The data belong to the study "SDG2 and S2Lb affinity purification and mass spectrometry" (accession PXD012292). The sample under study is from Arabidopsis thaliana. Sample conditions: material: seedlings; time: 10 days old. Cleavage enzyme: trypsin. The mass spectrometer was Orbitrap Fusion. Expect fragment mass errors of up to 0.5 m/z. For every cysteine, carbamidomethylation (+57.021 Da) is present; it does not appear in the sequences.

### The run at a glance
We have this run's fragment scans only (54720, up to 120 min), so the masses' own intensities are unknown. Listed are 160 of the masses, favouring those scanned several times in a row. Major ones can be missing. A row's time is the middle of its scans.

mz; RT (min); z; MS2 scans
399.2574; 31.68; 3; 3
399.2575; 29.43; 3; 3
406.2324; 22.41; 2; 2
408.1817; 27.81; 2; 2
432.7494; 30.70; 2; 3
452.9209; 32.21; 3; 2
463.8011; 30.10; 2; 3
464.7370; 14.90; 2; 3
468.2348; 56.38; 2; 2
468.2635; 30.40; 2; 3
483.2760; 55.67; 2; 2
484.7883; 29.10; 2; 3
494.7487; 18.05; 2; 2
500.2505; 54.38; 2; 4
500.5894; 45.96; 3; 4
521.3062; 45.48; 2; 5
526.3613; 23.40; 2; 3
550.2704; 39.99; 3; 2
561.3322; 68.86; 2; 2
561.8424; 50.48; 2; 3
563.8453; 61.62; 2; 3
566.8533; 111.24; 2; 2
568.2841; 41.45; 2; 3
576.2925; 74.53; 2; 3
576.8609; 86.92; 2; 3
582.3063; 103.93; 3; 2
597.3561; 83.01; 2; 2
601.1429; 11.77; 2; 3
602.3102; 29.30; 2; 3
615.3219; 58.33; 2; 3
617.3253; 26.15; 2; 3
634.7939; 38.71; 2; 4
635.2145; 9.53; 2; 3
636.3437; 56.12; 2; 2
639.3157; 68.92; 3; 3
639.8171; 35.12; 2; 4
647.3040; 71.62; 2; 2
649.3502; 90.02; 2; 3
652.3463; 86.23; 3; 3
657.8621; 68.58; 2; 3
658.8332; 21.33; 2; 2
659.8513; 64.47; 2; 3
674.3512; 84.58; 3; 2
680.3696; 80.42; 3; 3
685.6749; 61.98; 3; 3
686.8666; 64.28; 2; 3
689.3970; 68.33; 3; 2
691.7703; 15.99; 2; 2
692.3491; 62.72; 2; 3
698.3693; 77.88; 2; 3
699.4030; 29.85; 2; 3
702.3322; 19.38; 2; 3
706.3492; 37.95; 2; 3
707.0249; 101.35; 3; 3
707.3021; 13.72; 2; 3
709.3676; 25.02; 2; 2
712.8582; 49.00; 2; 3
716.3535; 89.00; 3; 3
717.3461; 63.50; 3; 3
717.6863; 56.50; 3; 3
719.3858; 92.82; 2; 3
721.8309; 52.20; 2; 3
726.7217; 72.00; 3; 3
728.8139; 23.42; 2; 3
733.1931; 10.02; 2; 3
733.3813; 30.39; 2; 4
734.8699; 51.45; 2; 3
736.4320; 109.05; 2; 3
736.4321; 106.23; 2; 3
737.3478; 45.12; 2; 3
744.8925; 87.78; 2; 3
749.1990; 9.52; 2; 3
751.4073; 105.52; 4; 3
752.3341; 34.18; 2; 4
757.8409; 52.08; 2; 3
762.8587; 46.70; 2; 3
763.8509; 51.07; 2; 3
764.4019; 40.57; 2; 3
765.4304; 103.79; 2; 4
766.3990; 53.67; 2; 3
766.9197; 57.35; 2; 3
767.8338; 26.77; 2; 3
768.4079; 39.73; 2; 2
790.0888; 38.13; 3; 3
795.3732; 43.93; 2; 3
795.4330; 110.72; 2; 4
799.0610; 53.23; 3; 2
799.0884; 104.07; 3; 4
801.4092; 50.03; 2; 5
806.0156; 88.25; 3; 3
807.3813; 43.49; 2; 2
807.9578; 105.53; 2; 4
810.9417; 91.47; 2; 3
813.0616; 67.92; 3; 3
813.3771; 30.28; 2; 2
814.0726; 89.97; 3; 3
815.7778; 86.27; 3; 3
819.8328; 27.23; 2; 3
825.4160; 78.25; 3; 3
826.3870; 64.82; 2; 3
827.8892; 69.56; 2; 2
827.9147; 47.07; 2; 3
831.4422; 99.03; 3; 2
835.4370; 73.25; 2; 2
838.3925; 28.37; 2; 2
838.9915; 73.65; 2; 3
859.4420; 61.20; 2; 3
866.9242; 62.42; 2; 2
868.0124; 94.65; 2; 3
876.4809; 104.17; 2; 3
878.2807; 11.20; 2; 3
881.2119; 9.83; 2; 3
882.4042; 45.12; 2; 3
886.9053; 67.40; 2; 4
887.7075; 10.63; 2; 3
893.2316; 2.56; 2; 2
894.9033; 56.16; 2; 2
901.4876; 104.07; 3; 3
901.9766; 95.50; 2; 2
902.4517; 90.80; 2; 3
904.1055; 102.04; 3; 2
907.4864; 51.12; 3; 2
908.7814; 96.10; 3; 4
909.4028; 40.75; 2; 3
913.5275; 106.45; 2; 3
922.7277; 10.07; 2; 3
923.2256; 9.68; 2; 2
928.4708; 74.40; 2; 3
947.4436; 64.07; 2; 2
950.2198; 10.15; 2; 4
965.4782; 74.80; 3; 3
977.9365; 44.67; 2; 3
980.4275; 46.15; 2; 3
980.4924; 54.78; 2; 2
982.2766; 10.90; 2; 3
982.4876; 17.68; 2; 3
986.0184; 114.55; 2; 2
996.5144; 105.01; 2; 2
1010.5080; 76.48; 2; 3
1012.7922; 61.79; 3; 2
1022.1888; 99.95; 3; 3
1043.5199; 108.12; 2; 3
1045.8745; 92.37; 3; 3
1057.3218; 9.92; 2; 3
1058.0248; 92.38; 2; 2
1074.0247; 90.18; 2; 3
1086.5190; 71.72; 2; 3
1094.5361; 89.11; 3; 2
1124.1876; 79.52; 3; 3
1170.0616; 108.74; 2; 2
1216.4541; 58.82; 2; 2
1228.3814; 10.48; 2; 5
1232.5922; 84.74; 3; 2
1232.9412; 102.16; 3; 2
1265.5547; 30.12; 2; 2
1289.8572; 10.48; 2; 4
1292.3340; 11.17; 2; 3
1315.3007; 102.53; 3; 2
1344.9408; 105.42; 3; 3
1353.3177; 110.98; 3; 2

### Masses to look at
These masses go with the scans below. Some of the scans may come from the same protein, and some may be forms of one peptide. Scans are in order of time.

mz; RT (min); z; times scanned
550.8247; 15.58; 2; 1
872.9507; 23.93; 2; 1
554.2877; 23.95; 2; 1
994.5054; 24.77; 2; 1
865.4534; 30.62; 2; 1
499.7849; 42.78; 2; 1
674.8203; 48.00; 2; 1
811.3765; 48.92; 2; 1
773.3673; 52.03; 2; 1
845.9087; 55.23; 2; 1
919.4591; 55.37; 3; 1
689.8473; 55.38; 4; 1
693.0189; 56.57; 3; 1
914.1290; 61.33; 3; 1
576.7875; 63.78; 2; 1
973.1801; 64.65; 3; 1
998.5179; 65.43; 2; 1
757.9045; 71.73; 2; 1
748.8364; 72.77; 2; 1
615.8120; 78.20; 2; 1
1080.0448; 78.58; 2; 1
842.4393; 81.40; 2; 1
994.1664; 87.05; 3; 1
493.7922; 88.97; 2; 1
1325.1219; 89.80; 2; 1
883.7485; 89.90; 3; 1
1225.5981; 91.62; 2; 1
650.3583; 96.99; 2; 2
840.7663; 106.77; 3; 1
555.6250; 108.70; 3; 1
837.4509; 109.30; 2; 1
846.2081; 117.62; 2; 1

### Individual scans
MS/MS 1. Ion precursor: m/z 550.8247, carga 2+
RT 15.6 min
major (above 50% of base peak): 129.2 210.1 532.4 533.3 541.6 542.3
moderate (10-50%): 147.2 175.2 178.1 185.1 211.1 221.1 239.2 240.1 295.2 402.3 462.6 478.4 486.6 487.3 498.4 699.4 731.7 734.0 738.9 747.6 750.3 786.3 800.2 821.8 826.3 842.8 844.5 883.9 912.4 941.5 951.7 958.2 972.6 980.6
Top candidate: KQLVDDVRK
Match confidence: almost certain
Alternatives: nothing close
Fragment assignments: 129.2 is y1-H2O; 147.2 is y1; 239.2 is b2-H2O; 240.1 is b2-NH3; 402.3 is y3; 541.6 is precursor-H2O^2; 699.4 is b6; 731.7 is y6; 844.5 is y7; 972.6 is y8

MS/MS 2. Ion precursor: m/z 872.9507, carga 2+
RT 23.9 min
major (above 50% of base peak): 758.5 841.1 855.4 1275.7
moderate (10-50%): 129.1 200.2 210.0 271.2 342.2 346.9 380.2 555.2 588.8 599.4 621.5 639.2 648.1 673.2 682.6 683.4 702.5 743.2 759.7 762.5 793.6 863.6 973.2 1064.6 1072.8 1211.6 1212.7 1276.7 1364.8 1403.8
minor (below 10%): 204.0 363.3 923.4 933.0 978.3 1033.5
Top candidate: AAQAKPVQGVLGM(ox)DSEK
Match confidence: highly likely
Alternatives: nothing close
Fragment assignments: 129.1 is y1-H2O; 271.2 is b3; 342.2 is b4; 363.3 is y3; 702.5 is y13^2; 863.6 is precursor-H2O^2; 1275.7 is y12; 1276.7 is y12+i; 1364.8 is b14-H2O; 1403.8 is y13

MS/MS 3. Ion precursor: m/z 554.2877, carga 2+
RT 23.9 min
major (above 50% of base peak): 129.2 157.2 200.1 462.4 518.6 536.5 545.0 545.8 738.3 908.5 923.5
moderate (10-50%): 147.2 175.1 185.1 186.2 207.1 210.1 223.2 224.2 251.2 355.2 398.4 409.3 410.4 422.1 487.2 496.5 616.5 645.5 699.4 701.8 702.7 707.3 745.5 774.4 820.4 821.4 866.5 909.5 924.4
Top candidate: ALGKDVDFDK
Match confidence: almost certain
Alternatives: nothing close
Fragment assignments: 129.2 is y1-H2O; 147.2 is y1; 157.2 is a2; 185.1 is b2; 409.3 is y3; 462.4 is y8^2; 545.0 is precursor-H2O^2; 699.4 is b7; 738.3 is y6; 866.5 is y7; 923.5 is y8; 924.4 is y8+i

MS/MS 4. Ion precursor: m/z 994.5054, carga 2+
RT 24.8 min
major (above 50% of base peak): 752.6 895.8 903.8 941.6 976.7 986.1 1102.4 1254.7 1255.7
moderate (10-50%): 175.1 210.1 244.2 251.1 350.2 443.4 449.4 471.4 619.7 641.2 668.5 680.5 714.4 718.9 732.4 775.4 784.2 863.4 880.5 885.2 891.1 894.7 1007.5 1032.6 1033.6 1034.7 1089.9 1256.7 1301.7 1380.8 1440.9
Top candidate: HIVVVGSM(ox)GGTNPDHPLNK
Match confidence: highly likely
Alternatives: nothing close
Fragment assignments: 251.1 is b2; 350.2 is b3; 449.4 is b4; 471.4 is y4; 1380.8 is b14; 1440.9 is y14

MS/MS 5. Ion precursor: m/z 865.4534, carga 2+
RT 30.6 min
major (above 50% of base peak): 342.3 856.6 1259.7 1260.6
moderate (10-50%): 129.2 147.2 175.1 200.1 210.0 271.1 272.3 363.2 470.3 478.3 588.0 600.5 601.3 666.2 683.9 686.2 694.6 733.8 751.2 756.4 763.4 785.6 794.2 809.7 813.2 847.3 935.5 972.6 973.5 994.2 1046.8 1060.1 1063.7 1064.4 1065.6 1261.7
Top candidate: AAQAKPVQGVLGMDSEK as its M+1 isotope
Match confidence: almost certain
Alternatives: nothing close
Fragment assignments: 129.2 is y1-H2O; 147.2 is y1; 271.1 is b3; 342.3 is b4; 363.2 is y3; 470.3 is b5; 478.3 is y4; 666.2 is y6; 683.9 is b14^2; 694.6 is y13^2; 794.2 is y15^2; 935.5 is y9; 1063.7 is b11; 1259.7 is y12; 1260.6 is y12+i

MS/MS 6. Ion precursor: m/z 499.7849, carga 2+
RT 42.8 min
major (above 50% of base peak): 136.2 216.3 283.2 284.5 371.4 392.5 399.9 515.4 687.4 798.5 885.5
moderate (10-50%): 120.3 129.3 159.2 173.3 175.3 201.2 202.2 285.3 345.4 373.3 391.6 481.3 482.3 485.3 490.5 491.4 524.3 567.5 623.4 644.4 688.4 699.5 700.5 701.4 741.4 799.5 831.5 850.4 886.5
Top candidate: ISGPEGLIGR
Match confidence: almost certain
Alternatives: nothing close
Fragment assignments: 173.3 is a2; 175.3 is y1; 201.2 is b2; 345.4 is y3; 371.4 is y7^2; 399.9 is y8^2; 515.4 is y5; 644.4 is y6; 741.4 is y7; 798.5 is y8; 799.5 is y8+i; 885.5 is y9; 886.5 is y9+i

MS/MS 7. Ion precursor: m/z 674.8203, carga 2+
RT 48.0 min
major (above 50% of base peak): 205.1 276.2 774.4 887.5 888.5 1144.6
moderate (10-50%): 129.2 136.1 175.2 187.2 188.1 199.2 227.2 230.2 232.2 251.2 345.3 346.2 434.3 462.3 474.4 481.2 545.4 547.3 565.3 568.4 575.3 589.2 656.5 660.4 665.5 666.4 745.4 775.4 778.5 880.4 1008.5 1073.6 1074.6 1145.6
Top candidate: GM(ox)AWLNGEEIGR
Match confidence: almost certain
Alternatives: nothing close
Fragment assignments: 175.2 is y1; 187.2 is b2-H2O; 188.1 is b2-NH3; 205.1 is b2; 232.2 is y2; 276.2 is b3; 345.3 is y3; 434.3 is a4; 462.3 is b4; 474.4 is y4; 547.3 is a5; 575.3 is b5; 660.4 is y6; 665.5 is precursor-H2O^2; 774.4 is y7; 775.4 is y7+i; 887.5 is y8; 888.5 is y8+i; 1073.6 is y9; 1074.6 is y9+i; 1144.6 is y10; 1145.6 is y10+i

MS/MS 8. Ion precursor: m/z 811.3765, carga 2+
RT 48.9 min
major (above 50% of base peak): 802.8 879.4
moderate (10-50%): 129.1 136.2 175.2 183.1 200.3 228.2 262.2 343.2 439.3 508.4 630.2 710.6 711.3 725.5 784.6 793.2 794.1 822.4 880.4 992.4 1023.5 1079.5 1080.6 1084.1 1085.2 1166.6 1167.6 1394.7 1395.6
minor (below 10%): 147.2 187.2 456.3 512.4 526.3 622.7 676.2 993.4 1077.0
Top candidate: QVDLSSLGPSCTDSR
Match confidence: almost certain
Alternatives: nothing close
Fragment assignments: 175.2 is y1; 200.3 is a2; 228.2 is b2; 262.2 is y2; 343.2 is b3; 439.3 is b4-NH3; 456.3 is b4; 526.3 is b5-NH3; 725.5 is b7-H2O or y6; 802.8 is precursor-H2O^2; 822.4 is y7; 879.4 is y8; 880.4 is y8+i; 992.4 is y9; 993.4 is y9+i; 1079.5 is y10; 1080.6 is y10+i; 1166.6 is y11; 1167.6 is y11+i; 1394.7 is y13; 1395.6 is y13+i

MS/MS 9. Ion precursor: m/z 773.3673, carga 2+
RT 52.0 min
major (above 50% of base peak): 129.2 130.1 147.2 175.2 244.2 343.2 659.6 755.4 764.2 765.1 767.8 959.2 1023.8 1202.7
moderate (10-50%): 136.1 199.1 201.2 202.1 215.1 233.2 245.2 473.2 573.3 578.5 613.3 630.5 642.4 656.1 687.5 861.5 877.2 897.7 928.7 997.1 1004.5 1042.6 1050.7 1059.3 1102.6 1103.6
Top candidate: (ac)-SNVTSVINM(ox)EHTR
Match confidence: less likely
Alternatives: DNDQSQEVRAVER (less likely)
More than one peptide fits the precursor and some of the fragments.
Fragment assignments, assuming the first: 175.2 is y1; 244.2 is b2; 343.2 is b3; 630.5 is b6; 764.2 is precursor-H2O^2; 1004.5 is b9; 1102.6 is y9

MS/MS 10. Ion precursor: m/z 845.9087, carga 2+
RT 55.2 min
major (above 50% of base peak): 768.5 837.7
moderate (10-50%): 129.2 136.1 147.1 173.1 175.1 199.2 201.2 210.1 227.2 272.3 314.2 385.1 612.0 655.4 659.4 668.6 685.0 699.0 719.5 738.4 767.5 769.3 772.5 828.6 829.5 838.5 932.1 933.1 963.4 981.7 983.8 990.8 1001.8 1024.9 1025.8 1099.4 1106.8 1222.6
Top candidate: none found

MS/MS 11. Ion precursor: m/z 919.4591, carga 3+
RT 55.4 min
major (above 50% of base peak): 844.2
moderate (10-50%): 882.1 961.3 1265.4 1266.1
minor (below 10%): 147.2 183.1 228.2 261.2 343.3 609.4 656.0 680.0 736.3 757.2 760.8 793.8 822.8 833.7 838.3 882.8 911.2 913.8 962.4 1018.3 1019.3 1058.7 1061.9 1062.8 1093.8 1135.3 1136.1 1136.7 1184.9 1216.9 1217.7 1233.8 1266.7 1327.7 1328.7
Top candidate: INPYM(ox)SNPCHIELILSEKEEPVK
Match confidence: almost certain
Alternatives: nothing close
Fragment assignments: 147.2 is y1; 228.2 is b2; 343.3 is y3; 844.2 is y21^3; 882.1 is y22^3; 913.8 is precursor-H2O^3; 961.3 is y16^2; 1018.3 is y17^2; 1058.7 is y9; 1061.9 is y18^2; 1135.3 is y19^2; 1216.9 is y20^2; 1265.4 is y21^2

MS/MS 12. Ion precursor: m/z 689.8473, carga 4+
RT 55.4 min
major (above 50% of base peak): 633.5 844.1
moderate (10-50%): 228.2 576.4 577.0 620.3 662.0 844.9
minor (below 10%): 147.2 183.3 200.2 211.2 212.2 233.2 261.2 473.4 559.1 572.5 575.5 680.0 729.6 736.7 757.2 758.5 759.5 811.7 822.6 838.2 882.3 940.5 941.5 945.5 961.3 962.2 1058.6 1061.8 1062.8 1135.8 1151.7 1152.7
The same neutral mass as scan 11, at another charge and at about the same time. Recurring here: scan 11's b2, y1, y9, y16^2, y18^2 and y21^3.
Top candidate: INPYM(ox)SNPCHIELILSEKEEPVK
Match confidence: almost certain
Alternatives: nothing close
Fragment assignments: 147.2 is y1; 200.2 is a2; 211.2 is b2-NH3; 228.2 is b2; 473.4 is y8^2; 729.6 is y6; 757.2 is y19^3; 811.7 is y20^3; 844.1 is y21^3; 945.5 is y8; 961.3 is y16^2; 1058.6 is y9; 1061.8 is y18^2

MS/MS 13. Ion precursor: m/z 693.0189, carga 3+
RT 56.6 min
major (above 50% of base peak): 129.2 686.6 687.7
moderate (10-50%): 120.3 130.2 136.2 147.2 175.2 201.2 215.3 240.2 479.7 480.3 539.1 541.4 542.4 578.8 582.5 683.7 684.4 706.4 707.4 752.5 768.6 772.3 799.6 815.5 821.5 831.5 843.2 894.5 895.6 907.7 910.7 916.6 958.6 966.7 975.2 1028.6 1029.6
Top candidate: KEGNLPLYGFHDPESFVK
Match confidence: almost certain
Alternatives: nothing close
Fragment assignments: 120.3 is imm(F); 129.2 is y1-H2O; 136.2 is imm(Y); 147.2 is y1; 215.3 is b4^2; 240.2 is b2-H2O; 479.7 is y8^2; 480.3 is y4; 542.4 is b5; 686.6 is b12^2; 706.4 is y6; 707.4 is y6+i; 752.5 is b7; 768.6 is y13^2; 799.6 is b14^2; 821.5 is y7; 843.2 is b15^2; 907.7 is b16-H2O^2; 910.7 is y16^2; 916.6 is b16^2; 958.6 is y8; 975.2 is y17^2

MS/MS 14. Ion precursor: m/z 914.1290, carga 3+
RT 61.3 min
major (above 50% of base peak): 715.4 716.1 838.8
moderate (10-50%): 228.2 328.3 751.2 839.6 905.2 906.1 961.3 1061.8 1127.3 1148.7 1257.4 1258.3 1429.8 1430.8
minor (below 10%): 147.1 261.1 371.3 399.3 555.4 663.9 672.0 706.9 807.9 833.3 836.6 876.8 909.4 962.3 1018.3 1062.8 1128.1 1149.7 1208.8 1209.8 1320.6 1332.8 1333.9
Relative to scan 11, this peptide measures about 15.99 Da lighter. Recurring here: that scan's b2, y1, y16^2 and y17^2. Shifted by that mass, divided by the ion's charge: scan 11's y19^2 to 1127.3, y20^2 to 1208.8, y21^2 to 1257.4, y21^3 to 838.8, y22^3 to 876.8.
Top candidate: INPYMSNPCHIELILSEKEEPVK
Match confidence: highly likely
Alternatives: nothing close
Fragment assignments: 147.1 is y1; 228.2 is b2; 555.4 is y14^3; 838.8 is y21^3; 876.8 is y22^3; 961.3 is y16^2; 1018.3 is y17^2; 1061.8 is y18^2 or b18-H2O^2; 1127.3 is y19^2; 1208.8 is y20^2; 1257.4 is y21^2

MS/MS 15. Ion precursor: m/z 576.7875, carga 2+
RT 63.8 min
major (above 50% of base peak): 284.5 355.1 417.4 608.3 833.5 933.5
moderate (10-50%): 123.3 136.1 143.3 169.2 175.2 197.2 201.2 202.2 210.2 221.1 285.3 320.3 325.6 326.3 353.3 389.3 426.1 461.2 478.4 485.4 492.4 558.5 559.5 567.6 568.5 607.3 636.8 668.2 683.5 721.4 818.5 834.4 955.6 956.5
Top candidate: YGVPEDLFGR
Match confidence: almost certain
Alternatives: nothing close
Fragment assignments: 175.2 is y1; 221.1 is b2; 320.3 is b3; 389.3 is a4; 417.4 is b4 or y7^2; 492.4 is y4; 567.6 is precursor-H2O^2; 607.3 is y5; 833.5 is y7; 834.4 is y7+i

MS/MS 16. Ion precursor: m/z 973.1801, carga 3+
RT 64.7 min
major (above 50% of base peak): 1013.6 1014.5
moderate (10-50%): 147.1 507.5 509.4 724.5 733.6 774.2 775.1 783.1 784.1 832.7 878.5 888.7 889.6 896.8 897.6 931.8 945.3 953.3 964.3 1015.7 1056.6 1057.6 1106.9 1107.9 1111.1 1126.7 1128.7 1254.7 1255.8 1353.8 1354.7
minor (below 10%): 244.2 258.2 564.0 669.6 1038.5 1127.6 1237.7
Top candidate: QADEQLKDQPPSQVVQLPAESQLQIK
Match confidence: highly likely
Alternatives: nothing close
Fragment assignments: 147.1 is y1; 507.5 is y9^2; 564.0 is y10^2; 669.6 is b12^2; 724.5 is b13-H2O^2; 733.6 is b13^2; 774.2 is b14-H2O^2; 783.1 is b14^2 or y21^3; 832.7 is b15^2; 896.8 is b16^2; 931.8 is y17^2; 953.3 is b17^2; 1013.6 is y9; 1014.5 is y9+i; 1038.5 is b9-H2O; 1056.6 is b9; 1057.6 is b9+i; 1126.7 is y10; 1127.6 is y10+i; 1237.7 is y22^2 or y11-NH3; 1254.7 is y11; 1255.8 is y11+i; 1353.8 is y12

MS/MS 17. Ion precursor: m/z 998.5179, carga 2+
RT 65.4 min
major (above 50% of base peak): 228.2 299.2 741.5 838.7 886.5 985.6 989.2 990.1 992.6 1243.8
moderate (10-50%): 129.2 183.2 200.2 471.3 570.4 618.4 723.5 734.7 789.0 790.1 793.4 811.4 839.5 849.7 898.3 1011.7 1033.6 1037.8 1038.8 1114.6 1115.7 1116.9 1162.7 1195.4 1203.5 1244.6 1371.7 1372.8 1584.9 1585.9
Top candidate: NIAIGGVQEEVYH(ox)PNALR
Match confidence: more likely than not
Alternatives: nothing close
Fragment assignments: 200.2 is a2; 228.2 is b2; 299.2 is b3; 570.4 is y5; 723.5 is y6; 849.7 is y15^2; 886.5 is y7; 985.6 is y8; 989.2 is precursor-H2O^2; 1011.7 is b10; 1114.6 is y9; 1243.8 is y10; 1244.6 is y10+i; 1371.7 is y11; 1372.8 is y11+i; 1584.9 is y14; 1585.9 is y14+i

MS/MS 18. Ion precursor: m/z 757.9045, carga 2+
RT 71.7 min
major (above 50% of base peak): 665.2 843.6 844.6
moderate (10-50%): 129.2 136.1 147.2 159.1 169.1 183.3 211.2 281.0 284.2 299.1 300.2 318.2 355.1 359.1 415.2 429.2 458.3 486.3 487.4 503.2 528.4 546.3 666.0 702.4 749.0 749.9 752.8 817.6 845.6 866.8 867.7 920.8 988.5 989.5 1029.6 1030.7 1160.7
Top candidate: SVPAMWPSLVQTAK
Match confidence: almost certain
Alternatives: nothing close
Fragment assignments: 129.2 is y1-H2O; 147.2 is y1; 169.1 is b2-H2O; 284.2 is b3; 355.1 is b4; 458.3 is a5; 486.3 is b5; 528.4 is y5-H2O; 546.3 is y5; 665.2 is y12^2; 749.0 is precursor-H2O^2; 843.6 is y8; 844.6 is y8+i; 1029.6 is y9; 1030.7 is y9+i; 1160.7 is y10

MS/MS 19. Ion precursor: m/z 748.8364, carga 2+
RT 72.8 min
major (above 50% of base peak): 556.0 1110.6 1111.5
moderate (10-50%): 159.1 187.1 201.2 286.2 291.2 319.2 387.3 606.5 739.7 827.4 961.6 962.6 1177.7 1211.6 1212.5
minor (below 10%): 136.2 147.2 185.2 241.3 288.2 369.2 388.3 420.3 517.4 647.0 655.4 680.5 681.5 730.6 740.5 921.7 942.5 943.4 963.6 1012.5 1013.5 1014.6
Top candidate: no reliable match

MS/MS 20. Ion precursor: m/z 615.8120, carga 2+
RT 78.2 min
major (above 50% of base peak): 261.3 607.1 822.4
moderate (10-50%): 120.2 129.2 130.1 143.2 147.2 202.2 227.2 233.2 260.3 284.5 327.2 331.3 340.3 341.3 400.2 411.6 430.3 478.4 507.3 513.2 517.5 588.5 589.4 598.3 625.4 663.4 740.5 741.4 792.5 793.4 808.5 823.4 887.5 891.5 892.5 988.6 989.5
Top candidate: QNTFDFFALK
Match confidence: almost certain
Alternatives: nothing close
Fragment assignments: 120.2 is imm(F); 129.2 is y1-H2O; 147.2 is y1; 260.3 is y2; 327.2 is b3-NH3; 331.3 is y3; 478.4 is y4; 607.1 is precursor-H2O^2; 625.4 is y5; 740.5 is y6; 741.4 is y6+i; 887.5 is y7; 988.6 is y8; 989.5 is y8+i

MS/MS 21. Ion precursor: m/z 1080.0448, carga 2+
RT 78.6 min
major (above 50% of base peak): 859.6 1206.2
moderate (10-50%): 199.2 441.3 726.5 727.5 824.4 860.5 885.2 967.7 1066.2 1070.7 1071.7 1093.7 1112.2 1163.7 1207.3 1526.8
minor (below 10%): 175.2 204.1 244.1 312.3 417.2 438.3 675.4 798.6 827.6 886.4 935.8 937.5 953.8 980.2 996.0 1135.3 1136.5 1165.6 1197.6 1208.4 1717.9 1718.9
Top candidate: VVIEPPSGSEPVGLDMISM(ox)GK as its M+1 isotope
Match confidence: more likely than not
Alternatives: VVIEPPSGSEPVGLDM(ox)ISMGK as its M+1 isotope (less likely)
The doubt is over which residue is modified.
Fragment assignments, assuming the first: 199.2 is b2; 204.1 is y2; 312.3 is b3; 438.3 is y4; 441.3 is b4; 859.6 is y17^2; 1070.7 is precursor-H2O^2; 1163.7 is y11; 1717.9 is y17

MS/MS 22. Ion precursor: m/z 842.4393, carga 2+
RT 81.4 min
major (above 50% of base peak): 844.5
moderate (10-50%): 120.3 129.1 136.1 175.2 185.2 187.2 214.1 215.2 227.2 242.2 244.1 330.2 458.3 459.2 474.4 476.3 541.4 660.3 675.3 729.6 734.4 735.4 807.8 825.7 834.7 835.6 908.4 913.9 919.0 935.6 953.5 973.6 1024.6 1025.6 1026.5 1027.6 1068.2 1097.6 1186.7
Top candidate: no confident match

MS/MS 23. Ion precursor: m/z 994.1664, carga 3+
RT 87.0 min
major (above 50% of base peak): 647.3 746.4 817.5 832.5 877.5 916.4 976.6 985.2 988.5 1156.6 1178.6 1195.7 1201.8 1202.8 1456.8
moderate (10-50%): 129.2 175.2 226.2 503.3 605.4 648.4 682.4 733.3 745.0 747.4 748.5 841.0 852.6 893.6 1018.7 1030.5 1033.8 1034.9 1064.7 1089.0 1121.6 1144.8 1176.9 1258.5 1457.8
Top candidate: GVYKPASM(ox)PFTPGMEAVGEVVAVGSGLTGR
Match confidence: highly likely
Alternatives: nothing close
Fragment assignments: 129.2 is a2; 175.2 is y1; 503.3 is y5; 647.3 is y7; 648.4 is y7+i; 746.4 is y8; 747.4 is y8+i; 817.5 is y9; 841.0 is b16^2; 893.6 is y19^2; 916.4 is y10; 988.5 is precursor-H2O^3; 1144.8 is y12; 1195.7 is b11; 1201.8 is y13; 1202.8 is y13+i

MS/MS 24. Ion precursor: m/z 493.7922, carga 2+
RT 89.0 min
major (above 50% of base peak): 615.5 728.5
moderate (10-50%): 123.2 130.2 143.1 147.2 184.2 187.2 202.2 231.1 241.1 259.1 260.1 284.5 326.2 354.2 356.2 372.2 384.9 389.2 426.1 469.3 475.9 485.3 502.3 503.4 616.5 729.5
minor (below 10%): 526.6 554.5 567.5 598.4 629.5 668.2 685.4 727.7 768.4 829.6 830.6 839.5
Top candidate: (ac)-ESLLELLK
Match confidence: almost certain
Alternatives: nothing close
Fragment assignments: 130.2 is y1-NH3; 147.2 is y1; 231.1 is a2; 241.1 is b2-H2O; 259.1 is b2; 354.2 is b3-H2O; 372.2 is b3; 502.3 is y4; 503.4 is y4+i; 598.4 is y5-NH3; 615.5 is y5; 616.5 is y5+i; 728.5 is y6; 729.5 is y6+i

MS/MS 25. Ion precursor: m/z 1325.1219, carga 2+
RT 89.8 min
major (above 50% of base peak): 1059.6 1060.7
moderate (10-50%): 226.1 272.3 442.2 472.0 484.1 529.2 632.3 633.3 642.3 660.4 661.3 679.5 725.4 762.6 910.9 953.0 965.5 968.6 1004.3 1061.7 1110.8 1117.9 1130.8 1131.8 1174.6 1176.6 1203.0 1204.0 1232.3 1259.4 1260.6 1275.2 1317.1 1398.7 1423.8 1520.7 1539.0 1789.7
Top candidate: TSGGPFITTSYDYEAPIDEYGLPR
Match confidence: highly likely
Alternatives: nothing close
Fragment assignments: 272.3 is y2; 442.2 is y4; 529.2 is b6-H2O; 632.3 is a7; 642.3 is b7-H2O; 660.4 is b7; 661.3 is b7+i; 1059.6 is y9; 1060.7 is y9+i; 1130.8 is y10; 1131.8 is y10+i; 1203.0 is y21^2; 1520.7 is y13-NH3

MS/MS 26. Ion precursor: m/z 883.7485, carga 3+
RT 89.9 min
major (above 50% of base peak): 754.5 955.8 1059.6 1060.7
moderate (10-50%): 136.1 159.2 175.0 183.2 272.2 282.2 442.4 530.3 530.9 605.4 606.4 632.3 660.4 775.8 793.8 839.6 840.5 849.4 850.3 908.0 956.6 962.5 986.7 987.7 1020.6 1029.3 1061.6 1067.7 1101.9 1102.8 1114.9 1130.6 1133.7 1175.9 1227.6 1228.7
The same neutral mass as scan 25, in a different charge state and at about the same time. The peaks in common include scan 25's b7, y2, y4, y9 and y10.
Top candidate: TSGGPFITTSYDYEAPIDEYGLPR
Match confidence: highly likely
Alternatives: nothing close
Fragment assignments: 136.1 is imm(Y); 175.0 is y1; 272.2 is y2; 442.4 is y4; 605.4 is y5; 660.4 is b7; 849.4 is y7; 962.5 is y8; 986.7 is y17-H2O^2; 1059.6 is y9; 1060.7 is y9+i; 1130.6 is y10; 1227.6 is b12; 1228.7 is b12+i

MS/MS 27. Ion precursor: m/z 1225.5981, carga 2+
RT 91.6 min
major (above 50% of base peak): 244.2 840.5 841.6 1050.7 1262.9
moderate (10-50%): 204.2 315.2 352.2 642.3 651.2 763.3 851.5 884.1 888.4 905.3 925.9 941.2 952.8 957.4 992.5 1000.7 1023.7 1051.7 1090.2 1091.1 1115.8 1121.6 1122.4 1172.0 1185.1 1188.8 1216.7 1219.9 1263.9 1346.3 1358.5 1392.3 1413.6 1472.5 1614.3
Top candidate: GYMVSFGQSSGSPDPIPLSDLAPK
Match confidence: highly likely
Alternatives: nothing close
Fragment assignments: 244.2 is y2; 315.2 is y3; 352.2 is b3; 840.5 is y8; 841.6 is y8+i; 957.4 is b9; 1000.7 is y20^2; 1050.7 is y10; 1051.7 is y10+i; 1115.8 is y22^2; 1216.7 is precursor-H2O^2; 1262.9 is y12; 1263.9 is y12+i

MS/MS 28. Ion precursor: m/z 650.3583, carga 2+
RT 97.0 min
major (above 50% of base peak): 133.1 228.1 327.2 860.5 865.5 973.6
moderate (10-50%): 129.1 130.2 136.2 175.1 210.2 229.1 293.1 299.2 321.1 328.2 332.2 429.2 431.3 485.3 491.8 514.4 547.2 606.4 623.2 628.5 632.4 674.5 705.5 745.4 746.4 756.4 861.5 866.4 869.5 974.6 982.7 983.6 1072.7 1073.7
Top candidate: no confident match

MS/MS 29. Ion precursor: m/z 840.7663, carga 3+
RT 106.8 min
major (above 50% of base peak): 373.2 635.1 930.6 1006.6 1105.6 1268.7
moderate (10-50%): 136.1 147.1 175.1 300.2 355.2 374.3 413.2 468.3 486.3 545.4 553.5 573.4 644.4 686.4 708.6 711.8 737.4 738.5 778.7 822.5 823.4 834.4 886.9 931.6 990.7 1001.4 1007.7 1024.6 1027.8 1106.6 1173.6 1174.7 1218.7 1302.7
Top candidate: ANNLDHIVEVIEGSVEDISLPEK
Match confidence: almost certain
Alternatives: nothing close
Fragment assignments: 147.1 is y1; 300.2 is b3; 355.2 is y3-H2O; 373.2 is y3; 374.3 is y3+i; 413.2 is b4; 468.3 is y4-H2O; 486.3 is y4; 553.5 is b10^2; 573.4 is y5; 686.4 is y6; 708.6 is y13^2; 737.4 is b14-H2O^2; 822.5 is y15^2; 930.6 is y8; 931.6 is y8+i; 1006.6 is b9; 1007.7 is b9+i; 1105.6 is b10; 1106.6 is b10+i; 1173.6 is y11; 1174.7 is y11+i; 1218.7 is b11; 1302.7 is y12

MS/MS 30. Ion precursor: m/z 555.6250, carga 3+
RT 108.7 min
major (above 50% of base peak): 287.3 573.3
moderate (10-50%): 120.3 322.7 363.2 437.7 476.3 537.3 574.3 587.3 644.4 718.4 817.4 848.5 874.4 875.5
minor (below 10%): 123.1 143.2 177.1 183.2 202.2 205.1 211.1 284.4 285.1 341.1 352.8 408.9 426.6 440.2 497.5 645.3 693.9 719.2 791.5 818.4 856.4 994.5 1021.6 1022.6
Top candidate: (ac)-LHFFMVGFAPLTSR
Match confidence: highly likely
Alternatives: nothing close
Fragment assignments: 120.3 is imm(F); 285.1 is b4-H2O^2; 287.3 is y5^2; 322.7 is y6^2; 363.2 is y3; 437.7 is b7^2; 440.2 is b3; 476.3 is y4; 573.3 is y5; 574.3 is y5+i; 587.3 is b4; 644.4 is y6; 645.3 is y6+i; 718.4 is b5; 719.2 is b5+i; 791.5 is y7; 817.4 is b6; 818.4 is b6+i; 848.5 is y8; 856.4 is b7-H2O; 874.4 is b7; 875.5 is b7+i; 1021.6 is b8; 1022.6 is b8+i

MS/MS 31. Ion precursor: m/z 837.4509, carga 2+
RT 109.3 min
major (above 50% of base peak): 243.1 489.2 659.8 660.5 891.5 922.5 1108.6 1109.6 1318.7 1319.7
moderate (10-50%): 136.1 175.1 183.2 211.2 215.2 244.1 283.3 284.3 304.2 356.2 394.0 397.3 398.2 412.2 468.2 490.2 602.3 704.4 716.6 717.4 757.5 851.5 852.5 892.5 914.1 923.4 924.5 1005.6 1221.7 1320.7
Top candidate: LELPLWAFSVVDER
Match confidence: almost certain
Alternatives: nothing close
Fragment assignments: 175.1 is y1; 215.2 is a2; 243.1 is b2; 304.2 is y2; 356.2 is b3; 659.8 is y11^2; 704.4 is y6; 716.6 is y12^2; 851.5 is y7; 852.5 is y7+i; 922.5 is y8; 923.4 is y8+i; 1108.6 is y9; 1109.6 is y9+i; 1221.7 is y10; 1318.7 is y11; 1319.7 is y11+i

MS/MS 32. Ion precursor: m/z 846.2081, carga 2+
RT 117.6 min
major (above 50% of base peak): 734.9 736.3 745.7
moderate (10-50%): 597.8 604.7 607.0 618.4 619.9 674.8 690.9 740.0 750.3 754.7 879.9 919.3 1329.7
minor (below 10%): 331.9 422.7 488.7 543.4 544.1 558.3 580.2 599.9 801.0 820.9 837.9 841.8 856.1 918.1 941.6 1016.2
Top candidate: unassigned

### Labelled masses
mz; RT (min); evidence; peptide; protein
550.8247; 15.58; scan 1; KQLVDDVRK; PGD2
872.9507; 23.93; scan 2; AAQAKPVQGVLGM(ox)DSEK; MEE13.8
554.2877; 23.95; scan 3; ALGKDVDFDK; FTSH1
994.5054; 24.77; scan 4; HIVVVGSM(ox)GGTNPDHPLNK; At5g02240
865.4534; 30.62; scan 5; AAQAKPVQGVLGMDSEK as its M+1 isotope; MEE13.8
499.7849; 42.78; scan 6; ISGPEGLIGR; Proline-tRNA ligase (DUF1680) (Q9LXU4)
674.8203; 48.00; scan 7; GM(ox)AWLNGEEIGR; BGAL10
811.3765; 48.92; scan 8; QVDLSSLGPSCTDSR; ATXR3
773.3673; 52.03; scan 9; (ac)-SNVTSVINM(ox)EHTR (only a guess); PRMT10, if the peptide is right
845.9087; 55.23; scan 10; unknown; -
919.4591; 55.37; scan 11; INPYM(ox)SNPCHIELILSEKEEPVK; RPL17A (or a close relative)
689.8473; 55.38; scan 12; INPYM(ox)SNPCHIELILSEKEEPVK; RPL17A (or a close relative)
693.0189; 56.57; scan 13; KEGNLPLYGFHDPESFVK; PGD2
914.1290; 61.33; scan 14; INPYMSNPCHIELILSEKEEPVK; RPL17A (or a close relative)
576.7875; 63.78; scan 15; YGVPEDLFGR; At3g46100
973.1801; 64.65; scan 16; QADEQLKDQPPSQVVQLPAESQLQIK; ATXR3
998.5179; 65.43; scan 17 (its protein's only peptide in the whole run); NIAIGGVQEEVYH(ox)PNALR (uncertain); TIP1-2, if the peptide is right (rests on one peptide)
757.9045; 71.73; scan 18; SVPAMWPSLVQTAK; BGAL10
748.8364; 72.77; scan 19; unknown; -
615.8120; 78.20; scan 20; QNTFDFFALK; ATXR3
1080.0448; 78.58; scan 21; VVIEPPSGSEPVGLDMISM(ox)GK as its M+1 isotope (site uncertain); BGAL10
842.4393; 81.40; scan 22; unknown; -
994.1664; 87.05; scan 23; GVYKPASM(ox)PFTPGMEAVGEVVAVGSGLTGR; Probable quinone oxidoreductase (A0A5S9YGR8)
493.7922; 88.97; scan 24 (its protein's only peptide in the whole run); (ac)-ESLLELLK; Uncharacterized protein (Q0WLR6) (rests on one peptide)
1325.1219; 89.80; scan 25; TSGGPFITTSYDYEAPIDEYGLPR; BGAL10
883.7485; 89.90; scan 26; TSGGPFITTSYDYEAPIDEYGLPR; BGAL10
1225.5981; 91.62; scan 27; GYMVSFGQSSGSPDPIPLSDLAPK; Probable quinone oxidoreductase (A0A5S9YGR8)
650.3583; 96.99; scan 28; unknown; -
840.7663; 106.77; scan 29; ANNLDHIVEVIEGSVEDISLPEK; PRMT10
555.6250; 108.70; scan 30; (ac)-LHFFMVGFAPLTSR; TUBB6 (or a close relative)
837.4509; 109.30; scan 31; LELPLWAFSVVDER; ATXR3
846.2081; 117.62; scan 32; unknown; -

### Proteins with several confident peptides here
- Scans 1 and 13: 2 peptides of 6-phosphogluconate dehydrogenase, decarboxylating 2 (PGD2, Q9FWA3). These scans cover residues 50-67 and 326-334 of its 486 residues.
- Scans 7, 18, 21, 25 and 26: 4 peptides of Beta-galactosidase 10 (BGAL10, Q9FN08). These scans cover residues 58-71, 307-330 and 630-662 of its 741 residues.
- Scans 8, 16, 20 and 31: 4 peptides of Histone-lysine N-methyltransferase ATXR3 (ATXR3, O23372). These scans cover residues 88-113, 866-879, 1236-1250 and 1424-1433 of its 2335 residues.
- Scans 23 and 27: 2 peptides of Probable quinone oxidoreductase (At5g61510, A0A5S9YGR8). These scans cover residues 132-161 and 315-338 of its 406 residues.